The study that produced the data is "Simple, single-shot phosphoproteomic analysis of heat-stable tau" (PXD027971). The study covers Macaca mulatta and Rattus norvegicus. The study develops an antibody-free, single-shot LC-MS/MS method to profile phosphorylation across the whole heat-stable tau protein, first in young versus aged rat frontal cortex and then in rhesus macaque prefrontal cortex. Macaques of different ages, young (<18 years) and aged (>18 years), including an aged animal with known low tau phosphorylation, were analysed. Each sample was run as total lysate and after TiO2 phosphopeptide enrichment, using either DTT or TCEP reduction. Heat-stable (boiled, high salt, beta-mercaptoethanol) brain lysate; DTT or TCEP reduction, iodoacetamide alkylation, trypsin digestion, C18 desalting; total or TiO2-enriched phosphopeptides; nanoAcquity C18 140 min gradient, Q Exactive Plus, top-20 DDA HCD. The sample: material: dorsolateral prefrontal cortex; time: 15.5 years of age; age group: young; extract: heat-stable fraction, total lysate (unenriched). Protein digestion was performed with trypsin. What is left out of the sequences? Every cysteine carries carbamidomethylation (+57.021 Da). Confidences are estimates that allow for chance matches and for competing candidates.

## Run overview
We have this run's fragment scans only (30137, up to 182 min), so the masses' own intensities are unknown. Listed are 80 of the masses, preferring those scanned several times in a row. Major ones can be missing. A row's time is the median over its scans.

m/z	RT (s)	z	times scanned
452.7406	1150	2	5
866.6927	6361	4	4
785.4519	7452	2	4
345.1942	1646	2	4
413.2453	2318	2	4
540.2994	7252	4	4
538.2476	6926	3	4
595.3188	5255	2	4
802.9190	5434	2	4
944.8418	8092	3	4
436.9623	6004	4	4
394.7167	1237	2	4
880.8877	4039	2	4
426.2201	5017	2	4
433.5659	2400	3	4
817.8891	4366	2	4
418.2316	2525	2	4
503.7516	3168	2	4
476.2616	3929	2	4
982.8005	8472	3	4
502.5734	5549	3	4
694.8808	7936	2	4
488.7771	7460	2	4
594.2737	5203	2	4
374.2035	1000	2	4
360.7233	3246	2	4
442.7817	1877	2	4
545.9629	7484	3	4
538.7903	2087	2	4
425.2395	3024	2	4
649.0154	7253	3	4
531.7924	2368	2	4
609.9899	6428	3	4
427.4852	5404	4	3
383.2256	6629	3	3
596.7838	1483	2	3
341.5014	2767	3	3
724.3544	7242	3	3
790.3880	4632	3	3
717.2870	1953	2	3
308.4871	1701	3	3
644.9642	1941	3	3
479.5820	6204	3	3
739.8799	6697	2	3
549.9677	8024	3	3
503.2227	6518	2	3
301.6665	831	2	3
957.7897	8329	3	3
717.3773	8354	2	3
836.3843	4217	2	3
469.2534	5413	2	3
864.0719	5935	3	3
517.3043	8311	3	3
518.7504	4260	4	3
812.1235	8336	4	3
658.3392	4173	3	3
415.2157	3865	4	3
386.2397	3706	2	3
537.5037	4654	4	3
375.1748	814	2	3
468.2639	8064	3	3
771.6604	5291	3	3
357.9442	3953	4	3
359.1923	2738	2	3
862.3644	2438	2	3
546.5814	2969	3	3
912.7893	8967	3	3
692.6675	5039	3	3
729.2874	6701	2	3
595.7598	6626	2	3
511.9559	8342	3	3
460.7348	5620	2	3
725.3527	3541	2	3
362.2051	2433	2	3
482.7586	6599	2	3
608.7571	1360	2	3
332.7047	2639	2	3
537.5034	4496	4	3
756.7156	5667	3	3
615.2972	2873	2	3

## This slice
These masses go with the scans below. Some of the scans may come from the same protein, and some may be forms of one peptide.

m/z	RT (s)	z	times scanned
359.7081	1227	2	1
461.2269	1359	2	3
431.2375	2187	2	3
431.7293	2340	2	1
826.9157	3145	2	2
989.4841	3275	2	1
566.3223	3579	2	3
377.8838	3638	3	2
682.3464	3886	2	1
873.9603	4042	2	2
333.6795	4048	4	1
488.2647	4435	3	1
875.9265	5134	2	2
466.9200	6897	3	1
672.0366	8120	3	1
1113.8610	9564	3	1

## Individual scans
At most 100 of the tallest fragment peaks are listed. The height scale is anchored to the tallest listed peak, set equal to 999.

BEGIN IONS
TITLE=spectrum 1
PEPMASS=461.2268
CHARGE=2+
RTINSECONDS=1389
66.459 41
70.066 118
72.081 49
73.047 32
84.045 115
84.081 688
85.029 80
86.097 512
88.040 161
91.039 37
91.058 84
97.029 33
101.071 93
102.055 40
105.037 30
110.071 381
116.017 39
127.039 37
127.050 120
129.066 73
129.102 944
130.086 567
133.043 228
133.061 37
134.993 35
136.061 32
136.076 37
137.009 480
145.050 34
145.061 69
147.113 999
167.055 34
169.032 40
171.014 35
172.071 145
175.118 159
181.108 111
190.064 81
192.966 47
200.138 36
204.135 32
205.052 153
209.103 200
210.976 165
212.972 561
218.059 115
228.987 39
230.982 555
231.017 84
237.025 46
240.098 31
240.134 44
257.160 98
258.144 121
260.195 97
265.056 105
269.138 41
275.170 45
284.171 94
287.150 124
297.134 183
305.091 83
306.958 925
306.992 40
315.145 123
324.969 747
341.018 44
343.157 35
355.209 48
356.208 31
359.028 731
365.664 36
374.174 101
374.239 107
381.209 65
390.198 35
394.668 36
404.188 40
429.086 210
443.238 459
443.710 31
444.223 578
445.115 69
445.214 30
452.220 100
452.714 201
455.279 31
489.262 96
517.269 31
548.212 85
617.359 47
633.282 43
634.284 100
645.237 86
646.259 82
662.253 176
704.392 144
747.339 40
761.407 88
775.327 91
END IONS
Peak labels: 147.113 (y1), 260.195 (y2), 374.239 (y3), 489.262 (y4), 617.359 (y5), 704.392 (y6), 761.407 (y7), 381.209 (y7(2+)), 218.059 (b2), 305.091 (b3), 548.212 (b5), 662.253 (b6), 775.327 (b7), 129.102 (y1-18), 130.086 (y1-17), 645.237 (b6-17), 133.043 (a1), 190.064 (a2), 747.339 (a7), 452.220 (prec-18(2+)), 452.714 (prec-17(2+)), 343.157 (internal DNI), 84.081 (imm K-17), 86.097 (imm L/I), 88.040 (imm D)
Likeliest peptide: CGSKDNIK
Confidence: confident
Runners-up: nothing close
Protein: Microtubule-associated protein tau (MAPT, P57786) (or a close relative)

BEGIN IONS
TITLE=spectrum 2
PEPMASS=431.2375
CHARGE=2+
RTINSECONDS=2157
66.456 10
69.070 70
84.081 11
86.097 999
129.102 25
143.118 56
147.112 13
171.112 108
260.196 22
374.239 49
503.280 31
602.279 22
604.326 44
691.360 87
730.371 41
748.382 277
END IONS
Peak labels: 147.112 (y1), 260.196 (y2), 374.239 (y3), 503.280 (y4), 604.326 (y5), 691.360 (y6), 748.382 (y7), 171.112 (b2), 602.279 (b6), 129.102 (y1-18), 730.371 (y7-18), 143.118 (a2), 84.081 (imm K-17), 86.097 (imm L/I)
Likeliest peptide: IGSTENLK
Confidence: confident
Runners-up: nothing close
Protein: Microtubule-associated protein tau (MAPT, P57786)

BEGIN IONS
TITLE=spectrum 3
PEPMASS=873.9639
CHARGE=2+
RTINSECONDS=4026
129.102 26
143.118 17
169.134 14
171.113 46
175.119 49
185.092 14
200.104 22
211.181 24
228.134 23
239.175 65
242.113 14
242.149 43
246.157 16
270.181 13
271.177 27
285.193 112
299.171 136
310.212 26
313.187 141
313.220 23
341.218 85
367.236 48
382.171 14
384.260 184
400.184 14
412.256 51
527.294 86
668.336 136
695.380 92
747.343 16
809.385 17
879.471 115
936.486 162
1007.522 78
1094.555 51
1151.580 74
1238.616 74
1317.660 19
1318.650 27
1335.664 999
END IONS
Peak labels: 175.119 (y1), 246.157 (y2), 527.294 (y5), 695.380 (y7), 879.471 (y9), 936.486 (y10), 1007.522 (y11), 1094.555 (y12), 1151.580 (y13), 1238.616 (y14), 1335.664 (y15), 668.336 (y15(2+)), 171.113 (b2), 242.149 (b3), 299.171 (b4), 412.256 (b5), 1317.660 (b16), 1318.650 (y15-17), 143.118 (a2), 271.177 (a4), 384.260 (a5), 185.092 (internal PS), 200.104 (internal AAG), 242.113 (internal PSG), 313.187 (internal AAGL), 400.184 (internal PSGSA)
Likeliest peptide: VAAGLPSGSAGPSPAPSPAR
Confidence: confident
Runners-up: nothing close
Protein: Caskin-1 (CASKIN1, F6QHA2)

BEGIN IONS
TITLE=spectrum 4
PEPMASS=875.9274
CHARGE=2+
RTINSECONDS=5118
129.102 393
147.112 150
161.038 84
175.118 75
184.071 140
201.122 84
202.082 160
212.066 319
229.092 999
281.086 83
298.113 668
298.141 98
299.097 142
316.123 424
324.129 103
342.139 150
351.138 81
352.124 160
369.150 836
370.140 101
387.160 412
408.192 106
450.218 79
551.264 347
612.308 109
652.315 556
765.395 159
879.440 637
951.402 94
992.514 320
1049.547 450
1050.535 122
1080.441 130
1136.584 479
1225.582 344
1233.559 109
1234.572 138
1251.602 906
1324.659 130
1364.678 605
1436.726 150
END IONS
Peak labels: 147.112 (y1), 450.218 (y4), 551.264 (y5), 652.315 (y6), 765.395 (y7), 879.440 (y8), 992.514 (y9), 1049.547 (y10), 1136.584 (y11), 1251.602 (y12), 1364.678 (y13), 229.092 (b2), 316.123 (b3), 387.160 (b4), 129.102 (y1-18), 1234.572 (y12-17), 212.066 (b2-17), 298.113 (b3-18), 299.097 (b3-17), 369.150 (b4-18), 370.140 (b4-17), 184.071 (internal NS-18), 202.082 (internal NS)
Likeliest peptide: NNSAIDSGINLTTDTSK
Confidence: confident
Runners-up: nothing close
Protein: Plasma membrane calcium-transporting ATPase 2 (Atp2b2, P11506, Rattus norvegicus)

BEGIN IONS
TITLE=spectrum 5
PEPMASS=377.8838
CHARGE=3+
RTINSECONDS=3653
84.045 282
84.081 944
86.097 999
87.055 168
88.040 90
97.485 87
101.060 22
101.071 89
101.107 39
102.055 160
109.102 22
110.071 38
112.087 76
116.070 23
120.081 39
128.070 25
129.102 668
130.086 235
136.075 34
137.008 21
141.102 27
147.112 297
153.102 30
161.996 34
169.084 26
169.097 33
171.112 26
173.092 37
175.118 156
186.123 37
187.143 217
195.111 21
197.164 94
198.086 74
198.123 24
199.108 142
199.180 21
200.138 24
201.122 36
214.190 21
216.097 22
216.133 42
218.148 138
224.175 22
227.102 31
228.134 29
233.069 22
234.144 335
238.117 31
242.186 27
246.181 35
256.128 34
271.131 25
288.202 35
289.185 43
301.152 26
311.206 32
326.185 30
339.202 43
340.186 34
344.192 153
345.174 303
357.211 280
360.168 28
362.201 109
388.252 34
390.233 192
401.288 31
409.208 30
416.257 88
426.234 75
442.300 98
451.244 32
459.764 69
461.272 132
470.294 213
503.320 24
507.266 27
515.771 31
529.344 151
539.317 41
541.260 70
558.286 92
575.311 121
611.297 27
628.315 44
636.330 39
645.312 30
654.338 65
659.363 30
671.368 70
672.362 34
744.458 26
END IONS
Peak labels: 147.112 (y1), 234.144 (y2), 362.201 (y3), 461.272 (y4), 575.311 (y5), 242.186 (b2), 357.211 (b3), 470.294 (b4), 671.368 (b6), 129.102 (y1-18), 130.086 (y1-17), 216.133 (y2-18), 344.192 (y3-18), 345.174 (y3-17), 173.092 (y3-17(2+)), 558.286 (y5-17), 645.312 (y6-17), 224.175 (b2-18), 339.202 (b3-18), 340.186 (b3-17), 539.317 (b5-18), 654.338 (b6-17), 101.107 (a1), 214.190 (a2), 442.300 (a4), 198.086 (internal QS-18), 200.138 (internal VQ-28), 201.122 (internal LS), 216.097 (internal QS), 228.134 (internal VQ), 84.045 (imm Q-17), 84.081 (imm K-17), 86.097 (imm L/I), 87.055 (imm N), 88.040 (imm D), 101.071 (imm Q)
Likeliest peptide: KLDLSNVQSK
Confidence: confident
Runners-up: nothing close
Protein: Microtubule-associated protein tau (MAPT, P57786)

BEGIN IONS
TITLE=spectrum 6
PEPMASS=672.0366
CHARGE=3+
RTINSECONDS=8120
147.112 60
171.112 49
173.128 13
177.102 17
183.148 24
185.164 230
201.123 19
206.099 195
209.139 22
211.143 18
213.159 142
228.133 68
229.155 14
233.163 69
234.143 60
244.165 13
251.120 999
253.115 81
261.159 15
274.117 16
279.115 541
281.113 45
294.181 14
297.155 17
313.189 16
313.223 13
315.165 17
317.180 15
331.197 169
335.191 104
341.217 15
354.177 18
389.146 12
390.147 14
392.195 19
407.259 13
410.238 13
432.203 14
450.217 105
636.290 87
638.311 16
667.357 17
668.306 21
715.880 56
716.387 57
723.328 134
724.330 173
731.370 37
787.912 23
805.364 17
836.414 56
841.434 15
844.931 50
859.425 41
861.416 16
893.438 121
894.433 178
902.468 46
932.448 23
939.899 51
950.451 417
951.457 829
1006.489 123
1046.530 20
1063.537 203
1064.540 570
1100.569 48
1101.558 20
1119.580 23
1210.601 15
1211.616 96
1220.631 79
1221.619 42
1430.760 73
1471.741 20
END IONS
Peak labels: 147.112 (y1), 234.143 (y2), 331.197 (y3), 731.370 (y6), 859.425 (y7), 1006.489 (y8), 1119.580 (y9), 1220.631 (y10), 667.357 (y11(2+)), 1430.760 (y12), 715.880 (y12(2+)), 787.912 (y14(2+)), 844.931 (y15(2+)), 213.159 (b2), 313.189 (y3-18), 1101.558 (y9-18), 836.414 (y15-17(2+)), 185.164 (a2), 716.387 (y12(2+)+i)
Likeliest peptide: LVINGSPITIFQERDPSK
Confidence: confident
Runners-up: nothing close
Protein: Glyceraldehyde-3-phosphate dehydrogenase (GAPDH, I2CWU4)

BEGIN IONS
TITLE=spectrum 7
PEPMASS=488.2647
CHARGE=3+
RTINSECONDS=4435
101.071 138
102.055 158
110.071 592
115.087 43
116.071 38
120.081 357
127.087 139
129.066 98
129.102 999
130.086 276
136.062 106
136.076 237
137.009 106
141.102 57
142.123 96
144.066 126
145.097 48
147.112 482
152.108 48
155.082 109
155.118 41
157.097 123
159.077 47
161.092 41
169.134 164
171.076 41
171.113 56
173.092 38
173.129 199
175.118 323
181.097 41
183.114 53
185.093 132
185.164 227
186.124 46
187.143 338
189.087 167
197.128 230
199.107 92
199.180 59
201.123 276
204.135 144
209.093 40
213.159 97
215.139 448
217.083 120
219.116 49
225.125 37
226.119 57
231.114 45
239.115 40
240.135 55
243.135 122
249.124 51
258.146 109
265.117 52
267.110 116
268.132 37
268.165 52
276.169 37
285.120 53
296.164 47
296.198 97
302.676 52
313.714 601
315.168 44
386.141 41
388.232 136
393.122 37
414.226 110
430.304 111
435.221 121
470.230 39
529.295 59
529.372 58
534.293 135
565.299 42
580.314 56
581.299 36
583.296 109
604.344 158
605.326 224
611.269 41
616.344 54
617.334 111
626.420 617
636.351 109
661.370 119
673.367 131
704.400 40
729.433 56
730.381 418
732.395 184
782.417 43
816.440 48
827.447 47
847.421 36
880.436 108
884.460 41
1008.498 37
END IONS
Peak labels: 175.118 (y1), 388.232 (y3), 616.344 (y5), 673.367 (y6), 730.381 (y7), 827.447 (y8), 414.226 (y8(2+)), 884.460 (y9), 636.351 (b6), 102.055 (imm E), 110.071 (imm H)
Likeliest peptide: HKEAIGPGGEVVNR
Confidence: fairly confident
Runners-up: nothing close
Protein: Caskin-1 (CASKIN1, F6QHA2)

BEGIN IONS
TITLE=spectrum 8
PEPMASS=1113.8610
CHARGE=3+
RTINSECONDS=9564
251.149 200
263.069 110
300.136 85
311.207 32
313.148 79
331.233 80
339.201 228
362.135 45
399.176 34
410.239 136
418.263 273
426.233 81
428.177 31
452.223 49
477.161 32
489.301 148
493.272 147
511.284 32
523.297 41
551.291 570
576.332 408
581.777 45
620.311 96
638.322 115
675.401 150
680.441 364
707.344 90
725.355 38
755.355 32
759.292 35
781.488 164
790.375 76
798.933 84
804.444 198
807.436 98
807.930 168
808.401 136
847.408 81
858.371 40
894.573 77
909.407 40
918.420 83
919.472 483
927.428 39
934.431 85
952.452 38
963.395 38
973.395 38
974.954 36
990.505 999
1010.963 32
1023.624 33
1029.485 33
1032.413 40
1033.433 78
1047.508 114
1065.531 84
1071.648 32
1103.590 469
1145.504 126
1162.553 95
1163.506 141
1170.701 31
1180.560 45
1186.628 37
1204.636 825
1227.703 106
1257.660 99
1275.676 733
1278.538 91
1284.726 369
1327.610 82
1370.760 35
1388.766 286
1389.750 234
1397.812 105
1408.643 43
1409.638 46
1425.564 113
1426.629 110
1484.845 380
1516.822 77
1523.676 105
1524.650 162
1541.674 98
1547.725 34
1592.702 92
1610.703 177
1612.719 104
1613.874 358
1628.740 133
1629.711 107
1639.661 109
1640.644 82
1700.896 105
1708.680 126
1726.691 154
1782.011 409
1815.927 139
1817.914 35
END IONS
Peak labels: 331.233 (y3), 418.263 (y4), 489.301 (y5), 576.332 (y6), 675.401 (y7), 804.444 (y8), 919.472 (y9), 990.505 (y10), 1103.590 (y11), 1204.636 (y12), 1275.676 (y13), 1388.766 (y14), 1516.822 (y15), 1613.874 (y16), 807.436 (y16(2+)), 1700.896 (y17), 1815.927 (y18), 251.149 (b2), 452.223 (b4), 551.291 (b5), 638.322 (b6), 725.355 (b7), 963.395 (b9), 1163.506 (b11), 1278.538 (b12), 1425.564 (b13), 1639.661 (b15), 1726.691 (b16), 1186.628 (y12-18), 1257.660 (y13-18), 1370.760 (y14-18), 798.933 (y16-17(2+)), 620.311 (b6-18), 707.344 (b7-18), 952.452 (b10-98), 1032.413 (b10-18), 1065.531 (b11-98), 1145.504 (b11-18), 1180.560 (b12-98), 1541.674 (b15-98), 1708.680 (b16-18), 523.297 (a5), 263.069 (internal DM(ox)), 313.148 (internal SPQ), 339.201 (internal PQL), 362.135 (internal DM(ox)V), 410.239 (internal PQLA), 426.233 (internal SPQL), 428.177 (internal DSPQ), 477.161 (internal DM(ox)VD), 511.284 (internal PQLAT)
Likeliest peptide: HLSNVSST(ph)GSIDM(ox)VDSPQLATLADEVSASLAK
Confidence: leaning
Runners-up: HLSNVSS(ph)TGSIDM(ox)VDSPQLATLADEVSASLAK (doubtful)
Protein: Microtubule-associated protein tau (MAPT, P57786)
Further peaks fit a co-eluting peptide: MSVQPTVSLGGFEITPPVVLR [z=2] - 680.441 (y6), 781.488 (y7), 894.573 (y8), 1227.703 (y11), 1284.726 (y12), 1397.812 (y13), 1484.845 (y14), 1782.011 (y17)

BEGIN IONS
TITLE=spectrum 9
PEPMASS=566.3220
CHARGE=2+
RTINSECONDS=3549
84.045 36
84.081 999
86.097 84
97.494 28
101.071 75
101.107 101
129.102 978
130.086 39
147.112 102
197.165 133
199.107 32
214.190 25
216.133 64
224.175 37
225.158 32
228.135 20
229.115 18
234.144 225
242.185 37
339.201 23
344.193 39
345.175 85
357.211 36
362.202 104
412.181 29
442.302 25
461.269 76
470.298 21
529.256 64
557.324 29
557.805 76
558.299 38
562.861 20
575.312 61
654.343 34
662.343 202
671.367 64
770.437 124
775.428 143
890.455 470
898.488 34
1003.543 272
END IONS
Same neutral mass as scan 5, in a different charge state, but 2 min earlier. Recurring here: that scan's b3, b4, b6, y1, y2, y3, y4 and y5.
Peak labels: 147.112 (y1), 234.144 (y2), 362.202 (y3), 461.269 (y4), 575.312 (y5), 662.343 (y6), 775.428 (y7), 890.455 (y8), 1003.543 (y9), 242.185 (b2), 357.211 (b3), 470.298 (b4), 557.324 (b5), 671.367 (b6), 770.437 (b7), 898.488 (b8), 129.102 (y1-18), 130.086 (y1-17), 216.133 (y2-18), 344.193 (y3-18), 345.175 (y3-17), 224.175 (b2-18), 225.158 (b2-17), 339.201 (b3-18), 654.343 (b6-17), 101.107 (a1), 214.190 (a2), 442.302 (a4), 557.805 (prec-17(2+)), 228.135 (internal VQ), 229.115 (internal LD), 84.045 (imm Q-17), 84.081 (imm K-17), 86.097 (imm L/I), 101.071 (imm Q)
Likeliest peptide: KLDLSNVQSK
Confidence: confident
Runners-up: nothing close
Protein: Microtubule-associated protein tau (MAPT, P57786)

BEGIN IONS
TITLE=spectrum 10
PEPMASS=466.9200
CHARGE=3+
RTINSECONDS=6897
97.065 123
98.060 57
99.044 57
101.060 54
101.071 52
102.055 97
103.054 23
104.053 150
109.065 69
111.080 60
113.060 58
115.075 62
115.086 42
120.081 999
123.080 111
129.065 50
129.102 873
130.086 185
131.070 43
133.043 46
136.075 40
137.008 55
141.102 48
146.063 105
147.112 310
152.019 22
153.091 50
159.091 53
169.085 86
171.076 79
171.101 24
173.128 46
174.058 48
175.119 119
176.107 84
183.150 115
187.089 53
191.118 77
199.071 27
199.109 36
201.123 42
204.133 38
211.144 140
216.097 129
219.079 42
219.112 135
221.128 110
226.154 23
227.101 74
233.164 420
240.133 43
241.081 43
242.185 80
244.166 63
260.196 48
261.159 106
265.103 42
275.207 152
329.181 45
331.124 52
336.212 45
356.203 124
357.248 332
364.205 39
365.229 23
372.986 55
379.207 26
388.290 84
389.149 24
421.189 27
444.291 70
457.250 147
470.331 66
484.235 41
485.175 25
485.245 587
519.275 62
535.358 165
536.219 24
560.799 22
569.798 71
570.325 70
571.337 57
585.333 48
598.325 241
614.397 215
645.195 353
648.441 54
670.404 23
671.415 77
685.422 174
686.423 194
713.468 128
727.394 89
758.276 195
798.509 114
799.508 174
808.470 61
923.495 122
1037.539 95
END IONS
Peak labels: 147.112 (y1), 275.207 (y2), 388.290 (y3), 535.358 (y4), 648.441 (y5), 808.470 (y6), 923.495 (y7), 1037.539 (y8), 519.275 (y8(2+)), 569.798 (y9(2+)), 261.159 (b2), 129.102 (y1-18), 130.086 (y1-17), 233.164 (a2), 331.124 (internal TND), 389.149 (internal DCI), 421.189 (internal CIF), 120.081 (imm F), 133.043 (imm C(cam))
Likeliest peptide: LFTNDCIFLKK
Confidence: confident
Runners-up: nothing close
Protein: LysM and putative peptidoglycan-binding domain-containing protein 2 (LYSMD2, H9FSH5)

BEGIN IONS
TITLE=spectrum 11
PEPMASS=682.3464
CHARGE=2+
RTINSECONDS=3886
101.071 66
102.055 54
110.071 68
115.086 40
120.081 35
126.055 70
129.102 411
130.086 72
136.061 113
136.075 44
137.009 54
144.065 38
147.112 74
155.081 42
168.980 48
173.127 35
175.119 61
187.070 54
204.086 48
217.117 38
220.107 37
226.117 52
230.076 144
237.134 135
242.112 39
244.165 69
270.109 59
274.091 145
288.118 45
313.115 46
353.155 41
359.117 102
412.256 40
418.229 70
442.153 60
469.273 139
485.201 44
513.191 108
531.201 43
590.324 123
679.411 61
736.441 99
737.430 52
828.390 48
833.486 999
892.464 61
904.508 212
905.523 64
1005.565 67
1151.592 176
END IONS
Peak labels: 147.112 (y1), 244.165 (y2), 412.256 (y4), 469.273 (y5), 679.411 (y7), 736.441 (y8), 833.486 (y9), 1005.565 (y11), 230.076 (b3), 359.117 (b4), 531.201 (b6), 129.102 (y1-18), 130.086 (y1-17), 442.153 (b5-18), 513.191 (b6-18), 155.081 (internal PG), 187.070 (internal GE), 226.117 (internal APG), 270.109 (internal GET-18), 288.118 (internal GET), 102.055 (imm E)
Likeliest peptide: N(deam)GGETAPGPLGPAPK
Confidence: confident
Runners-up: nothing close
Protein: non-specific serine/threonine protein kinase (LMTK3, F6ZF93)

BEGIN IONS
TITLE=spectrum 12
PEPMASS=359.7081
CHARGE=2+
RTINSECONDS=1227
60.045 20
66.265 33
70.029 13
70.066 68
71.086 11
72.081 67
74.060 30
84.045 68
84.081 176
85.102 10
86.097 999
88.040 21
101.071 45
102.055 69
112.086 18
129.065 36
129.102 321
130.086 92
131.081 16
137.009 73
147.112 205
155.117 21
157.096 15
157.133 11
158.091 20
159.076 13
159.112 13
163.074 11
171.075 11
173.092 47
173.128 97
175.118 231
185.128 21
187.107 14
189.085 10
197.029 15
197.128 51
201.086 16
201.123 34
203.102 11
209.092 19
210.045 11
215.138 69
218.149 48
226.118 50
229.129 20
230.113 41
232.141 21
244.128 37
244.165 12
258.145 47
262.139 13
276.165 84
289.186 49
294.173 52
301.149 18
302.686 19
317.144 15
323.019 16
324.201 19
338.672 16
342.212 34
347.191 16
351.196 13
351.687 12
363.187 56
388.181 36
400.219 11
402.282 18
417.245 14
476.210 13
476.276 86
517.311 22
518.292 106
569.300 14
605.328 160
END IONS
Peak labels: 147.112 (y1), 218.149 (y2), 289.186 (y3), 417.245 (y4), 518.292 (y5), 605.328 (y6), 201.123 (b2), 129.102 (y1-18), 130.086 (y1-17), 400.219 (y4-17), 173.128 (a2), 351.196 (prec-17(2+)), 171.075 (internal ST-18), 189.085 (internal ST), 230.113 (internal TQ), 301.149 (internal TQA), 317.144 (internal STQ), 388.181 (internal STQA), 60.045 (imm S), 74.060 (imm T), 84.045 (imm Q-17), 84.081 (imm K-17), 86.097 (imm L/I), 101.071 (imm Q)
Likeliest peptide: LSTQAAK
Confidence: confident
Runners-up: nothing close
Protein: LysM and putative peptidoglycan-binding domain-containing protein 2 (LYSMD2, H9FSH5)

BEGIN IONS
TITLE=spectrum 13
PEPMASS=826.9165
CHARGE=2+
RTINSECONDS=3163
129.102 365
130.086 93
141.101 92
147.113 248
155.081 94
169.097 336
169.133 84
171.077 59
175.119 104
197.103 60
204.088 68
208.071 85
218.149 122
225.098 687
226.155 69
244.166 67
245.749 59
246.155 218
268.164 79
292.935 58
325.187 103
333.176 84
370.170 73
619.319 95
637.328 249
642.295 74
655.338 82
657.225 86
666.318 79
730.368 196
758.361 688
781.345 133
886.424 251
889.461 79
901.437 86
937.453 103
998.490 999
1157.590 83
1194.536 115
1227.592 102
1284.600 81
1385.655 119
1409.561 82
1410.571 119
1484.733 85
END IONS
Peak labels: 147.113 (y1), 218.149 (y2), 333.176 (y3), 730.368 (y8), 901.437 (y11), 998.490 (y12), 1227.592 (y15), 1385.655 (y17), 1484.733 (y18), 169.097 (b2), 268.164 (b3), 325.187 (b4), 655.338 (b8), 129.102 (y1-18), 130.086 (y1-17), 637.328 (b8-18), 141.101 (a2), 155.081 (internal PG)
Likeliest peptide: APVGTGTAPGGGPGSGVDAK
Confidence: confident
Runners-up: nothing close
Protein: non-specific serine/threonine protein kinase (LMTK3, F6ZF93)

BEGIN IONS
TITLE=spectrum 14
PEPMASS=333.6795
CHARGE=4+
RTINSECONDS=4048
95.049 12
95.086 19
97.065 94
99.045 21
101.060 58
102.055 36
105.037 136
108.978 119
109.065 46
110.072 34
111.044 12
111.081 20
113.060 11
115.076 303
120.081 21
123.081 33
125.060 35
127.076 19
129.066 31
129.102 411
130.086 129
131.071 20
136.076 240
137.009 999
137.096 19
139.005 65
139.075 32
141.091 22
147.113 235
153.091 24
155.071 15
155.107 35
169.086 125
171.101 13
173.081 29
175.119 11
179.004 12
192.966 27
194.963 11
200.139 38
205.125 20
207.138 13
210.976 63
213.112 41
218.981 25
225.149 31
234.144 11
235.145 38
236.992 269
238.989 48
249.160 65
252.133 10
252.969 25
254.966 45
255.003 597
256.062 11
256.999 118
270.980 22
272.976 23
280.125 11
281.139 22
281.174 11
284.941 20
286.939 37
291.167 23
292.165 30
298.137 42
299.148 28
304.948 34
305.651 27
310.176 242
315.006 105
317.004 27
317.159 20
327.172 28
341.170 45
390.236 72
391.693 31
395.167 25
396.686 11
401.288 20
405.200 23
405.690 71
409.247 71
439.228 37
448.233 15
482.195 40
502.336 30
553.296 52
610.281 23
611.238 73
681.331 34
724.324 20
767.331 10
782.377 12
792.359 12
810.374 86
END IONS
Peak labels: 147.113 (y1), 310.176 (y2), 409.247 (y3), 205.125 (y3(2+)), 200.139 (b2), 305.651 (b6(2+)), 681.331 (b7), 341.170 (b7(2+)), 810.374 (b8), 405.690 (b8(2+)), 129.102 (y1-18), 130.086 (y1-17), 292.165 (y2-18), 792.359 (b8-18), 396.686 (b8-18(2+)), 782.377 (a8), 102.055 (imm E), 110.072 (imm H), 136.076 (imm Y)
Likeliest peptide: AKTDHGAEIVYK
Confidence: confident
Runners-up: nothing close
Protein: Microtubule-associated protein tau (MAPT, P57786)

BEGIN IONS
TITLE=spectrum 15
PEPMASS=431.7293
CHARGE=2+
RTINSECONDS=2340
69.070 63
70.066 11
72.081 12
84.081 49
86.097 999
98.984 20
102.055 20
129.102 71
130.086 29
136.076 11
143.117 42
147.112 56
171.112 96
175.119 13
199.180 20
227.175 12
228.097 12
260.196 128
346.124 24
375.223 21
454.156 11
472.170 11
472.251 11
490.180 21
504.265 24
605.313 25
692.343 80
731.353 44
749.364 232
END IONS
Compared with scan 2, this peptide measures about 0.98 Da heavier. Recurring here: scan 2's b2, y1 and y2. Moved by the same mass: that scan's y3 to 375.223, y4 to 504.265, y5 to 605.313, y6 to 692.343, y7 to 749.364.
Peak labels: 147.112 (y1), 260.196 (y2), 375.223 (y3), 504.265 (y4), 605.313 (y5), 692.343 (y6), 749.364 (y7), 171.112 (b2), 129.102 (y1-18), 130.086 (y1-17), 731.353 (y7-18), 143.117 (a2), 346.124 (internal TEN(deam)), 84.081 (imm K-17), 86.097 (imm L/I), 102.055 (imm E)
Likeliest peptide: IGSTEN(deam)LK
Confidence: confident
Runners-up: nothing close
Protein: Microtubule-associated protein tau (MAPT, P57786)

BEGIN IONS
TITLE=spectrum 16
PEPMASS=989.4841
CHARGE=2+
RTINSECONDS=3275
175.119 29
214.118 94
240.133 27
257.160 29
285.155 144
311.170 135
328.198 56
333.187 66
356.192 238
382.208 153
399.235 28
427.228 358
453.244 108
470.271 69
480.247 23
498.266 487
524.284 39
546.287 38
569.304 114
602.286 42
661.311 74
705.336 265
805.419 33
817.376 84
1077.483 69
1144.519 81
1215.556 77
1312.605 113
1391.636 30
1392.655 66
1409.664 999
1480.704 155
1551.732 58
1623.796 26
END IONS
Peak labels: 175.119 (y1), 333.187 (y3), 602.286 (y6), 817.376 (y9), 1144.519 (y12), 1215.556 (y13), 1312.605 (y14), 1409.664 (y15), 705.336 (y15(2+)), 1480.704 (y16), 1551.732 (y17), 214.118 (b3), 285.155 (b4), 356.192 (b5), 427.228 (b6), 498.266 (b7), 569.304 (b8), 1391.636 (y15-18), 257.160 (a4), 328.198 (a5), 399.235 (a6), 470.271 (a7), 240.133 (internal AAP), 311.170 (internal AAAP)
Likeliest peptide: AAAAAAAAPPAPTEGASPGDSAR
Confidence: confident
Runners-up: nothing close
Protein: Caskin-1 (CASKIN1, F6QHA2)

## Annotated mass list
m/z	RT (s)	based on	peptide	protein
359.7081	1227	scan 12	LSTQAAK	LYSMD2
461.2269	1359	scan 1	CGSKDNIK	MAPT (or a close relative)
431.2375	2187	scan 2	IGSTENLK	MAPT
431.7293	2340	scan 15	IGSTEN(deam)LK	MAPT
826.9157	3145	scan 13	APVGTGTAPGGGPGSGVDAK	LMTK3
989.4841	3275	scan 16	AAAAAAAAPPAPTEGASPGDSAR	CASKIN1
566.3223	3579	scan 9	KLDLSNVQSK	MAPT
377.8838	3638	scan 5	KLDLSNVQSK	MAPT
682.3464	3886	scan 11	N(deam)GGETAPGPLGPAPK	LMTK3
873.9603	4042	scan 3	VAAGLPSGSAGPSPAPSPAR	CASKIN1
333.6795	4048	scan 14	AKTDHGAEIVYK	MAPT
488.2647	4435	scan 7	HKEAIGPGGEVVNR	CASKIN1
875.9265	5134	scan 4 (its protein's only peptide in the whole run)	NNSAIDSGINLTTDTSK	Atp2b2 (rests on one peptide)
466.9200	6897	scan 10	LFTNDCIFLKK	LYSMD2
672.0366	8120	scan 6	LVINGSPITIFQERDPSK	GAPDH
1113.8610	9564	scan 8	HLSNVSST(ph)GSIDM(ox)VDSPQLATLADEVSASLAK (site uncertain)	MAPT

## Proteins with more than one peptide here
- Scans 1, 2, 5, 8, 9, 14 and 15: 5 peptides of Microtubule-associated protein tau (MAPT, P57786). These scans cover residues 278-285, 299-316, 402-413 and 425-456 of its 459 residues. 1 of the peptides could also come from a close relative.
- Scans 3, 7 and 16: 3 peptides of Caskin-1 (CASKIN1, F6QHA2). These scans cover residues 1049-1062, 1286-1305 and 1345-1367 of its 1428 residues.
- Scans 10 and 12: 2 peptides of LysM and putative peptidoglycan-binding domain-containing protein 2 (LYSMD2, H9FSH5). These scans cover residues 101-111 and 189-195 of its 215 residues.
- Scans 11 and 13: 2 peptides of non-specific serine/threonine protein kinase (LMTK3, F6ZF93). These scans cover residues 1095-1109 and 1144-1163 of its 1489 residues.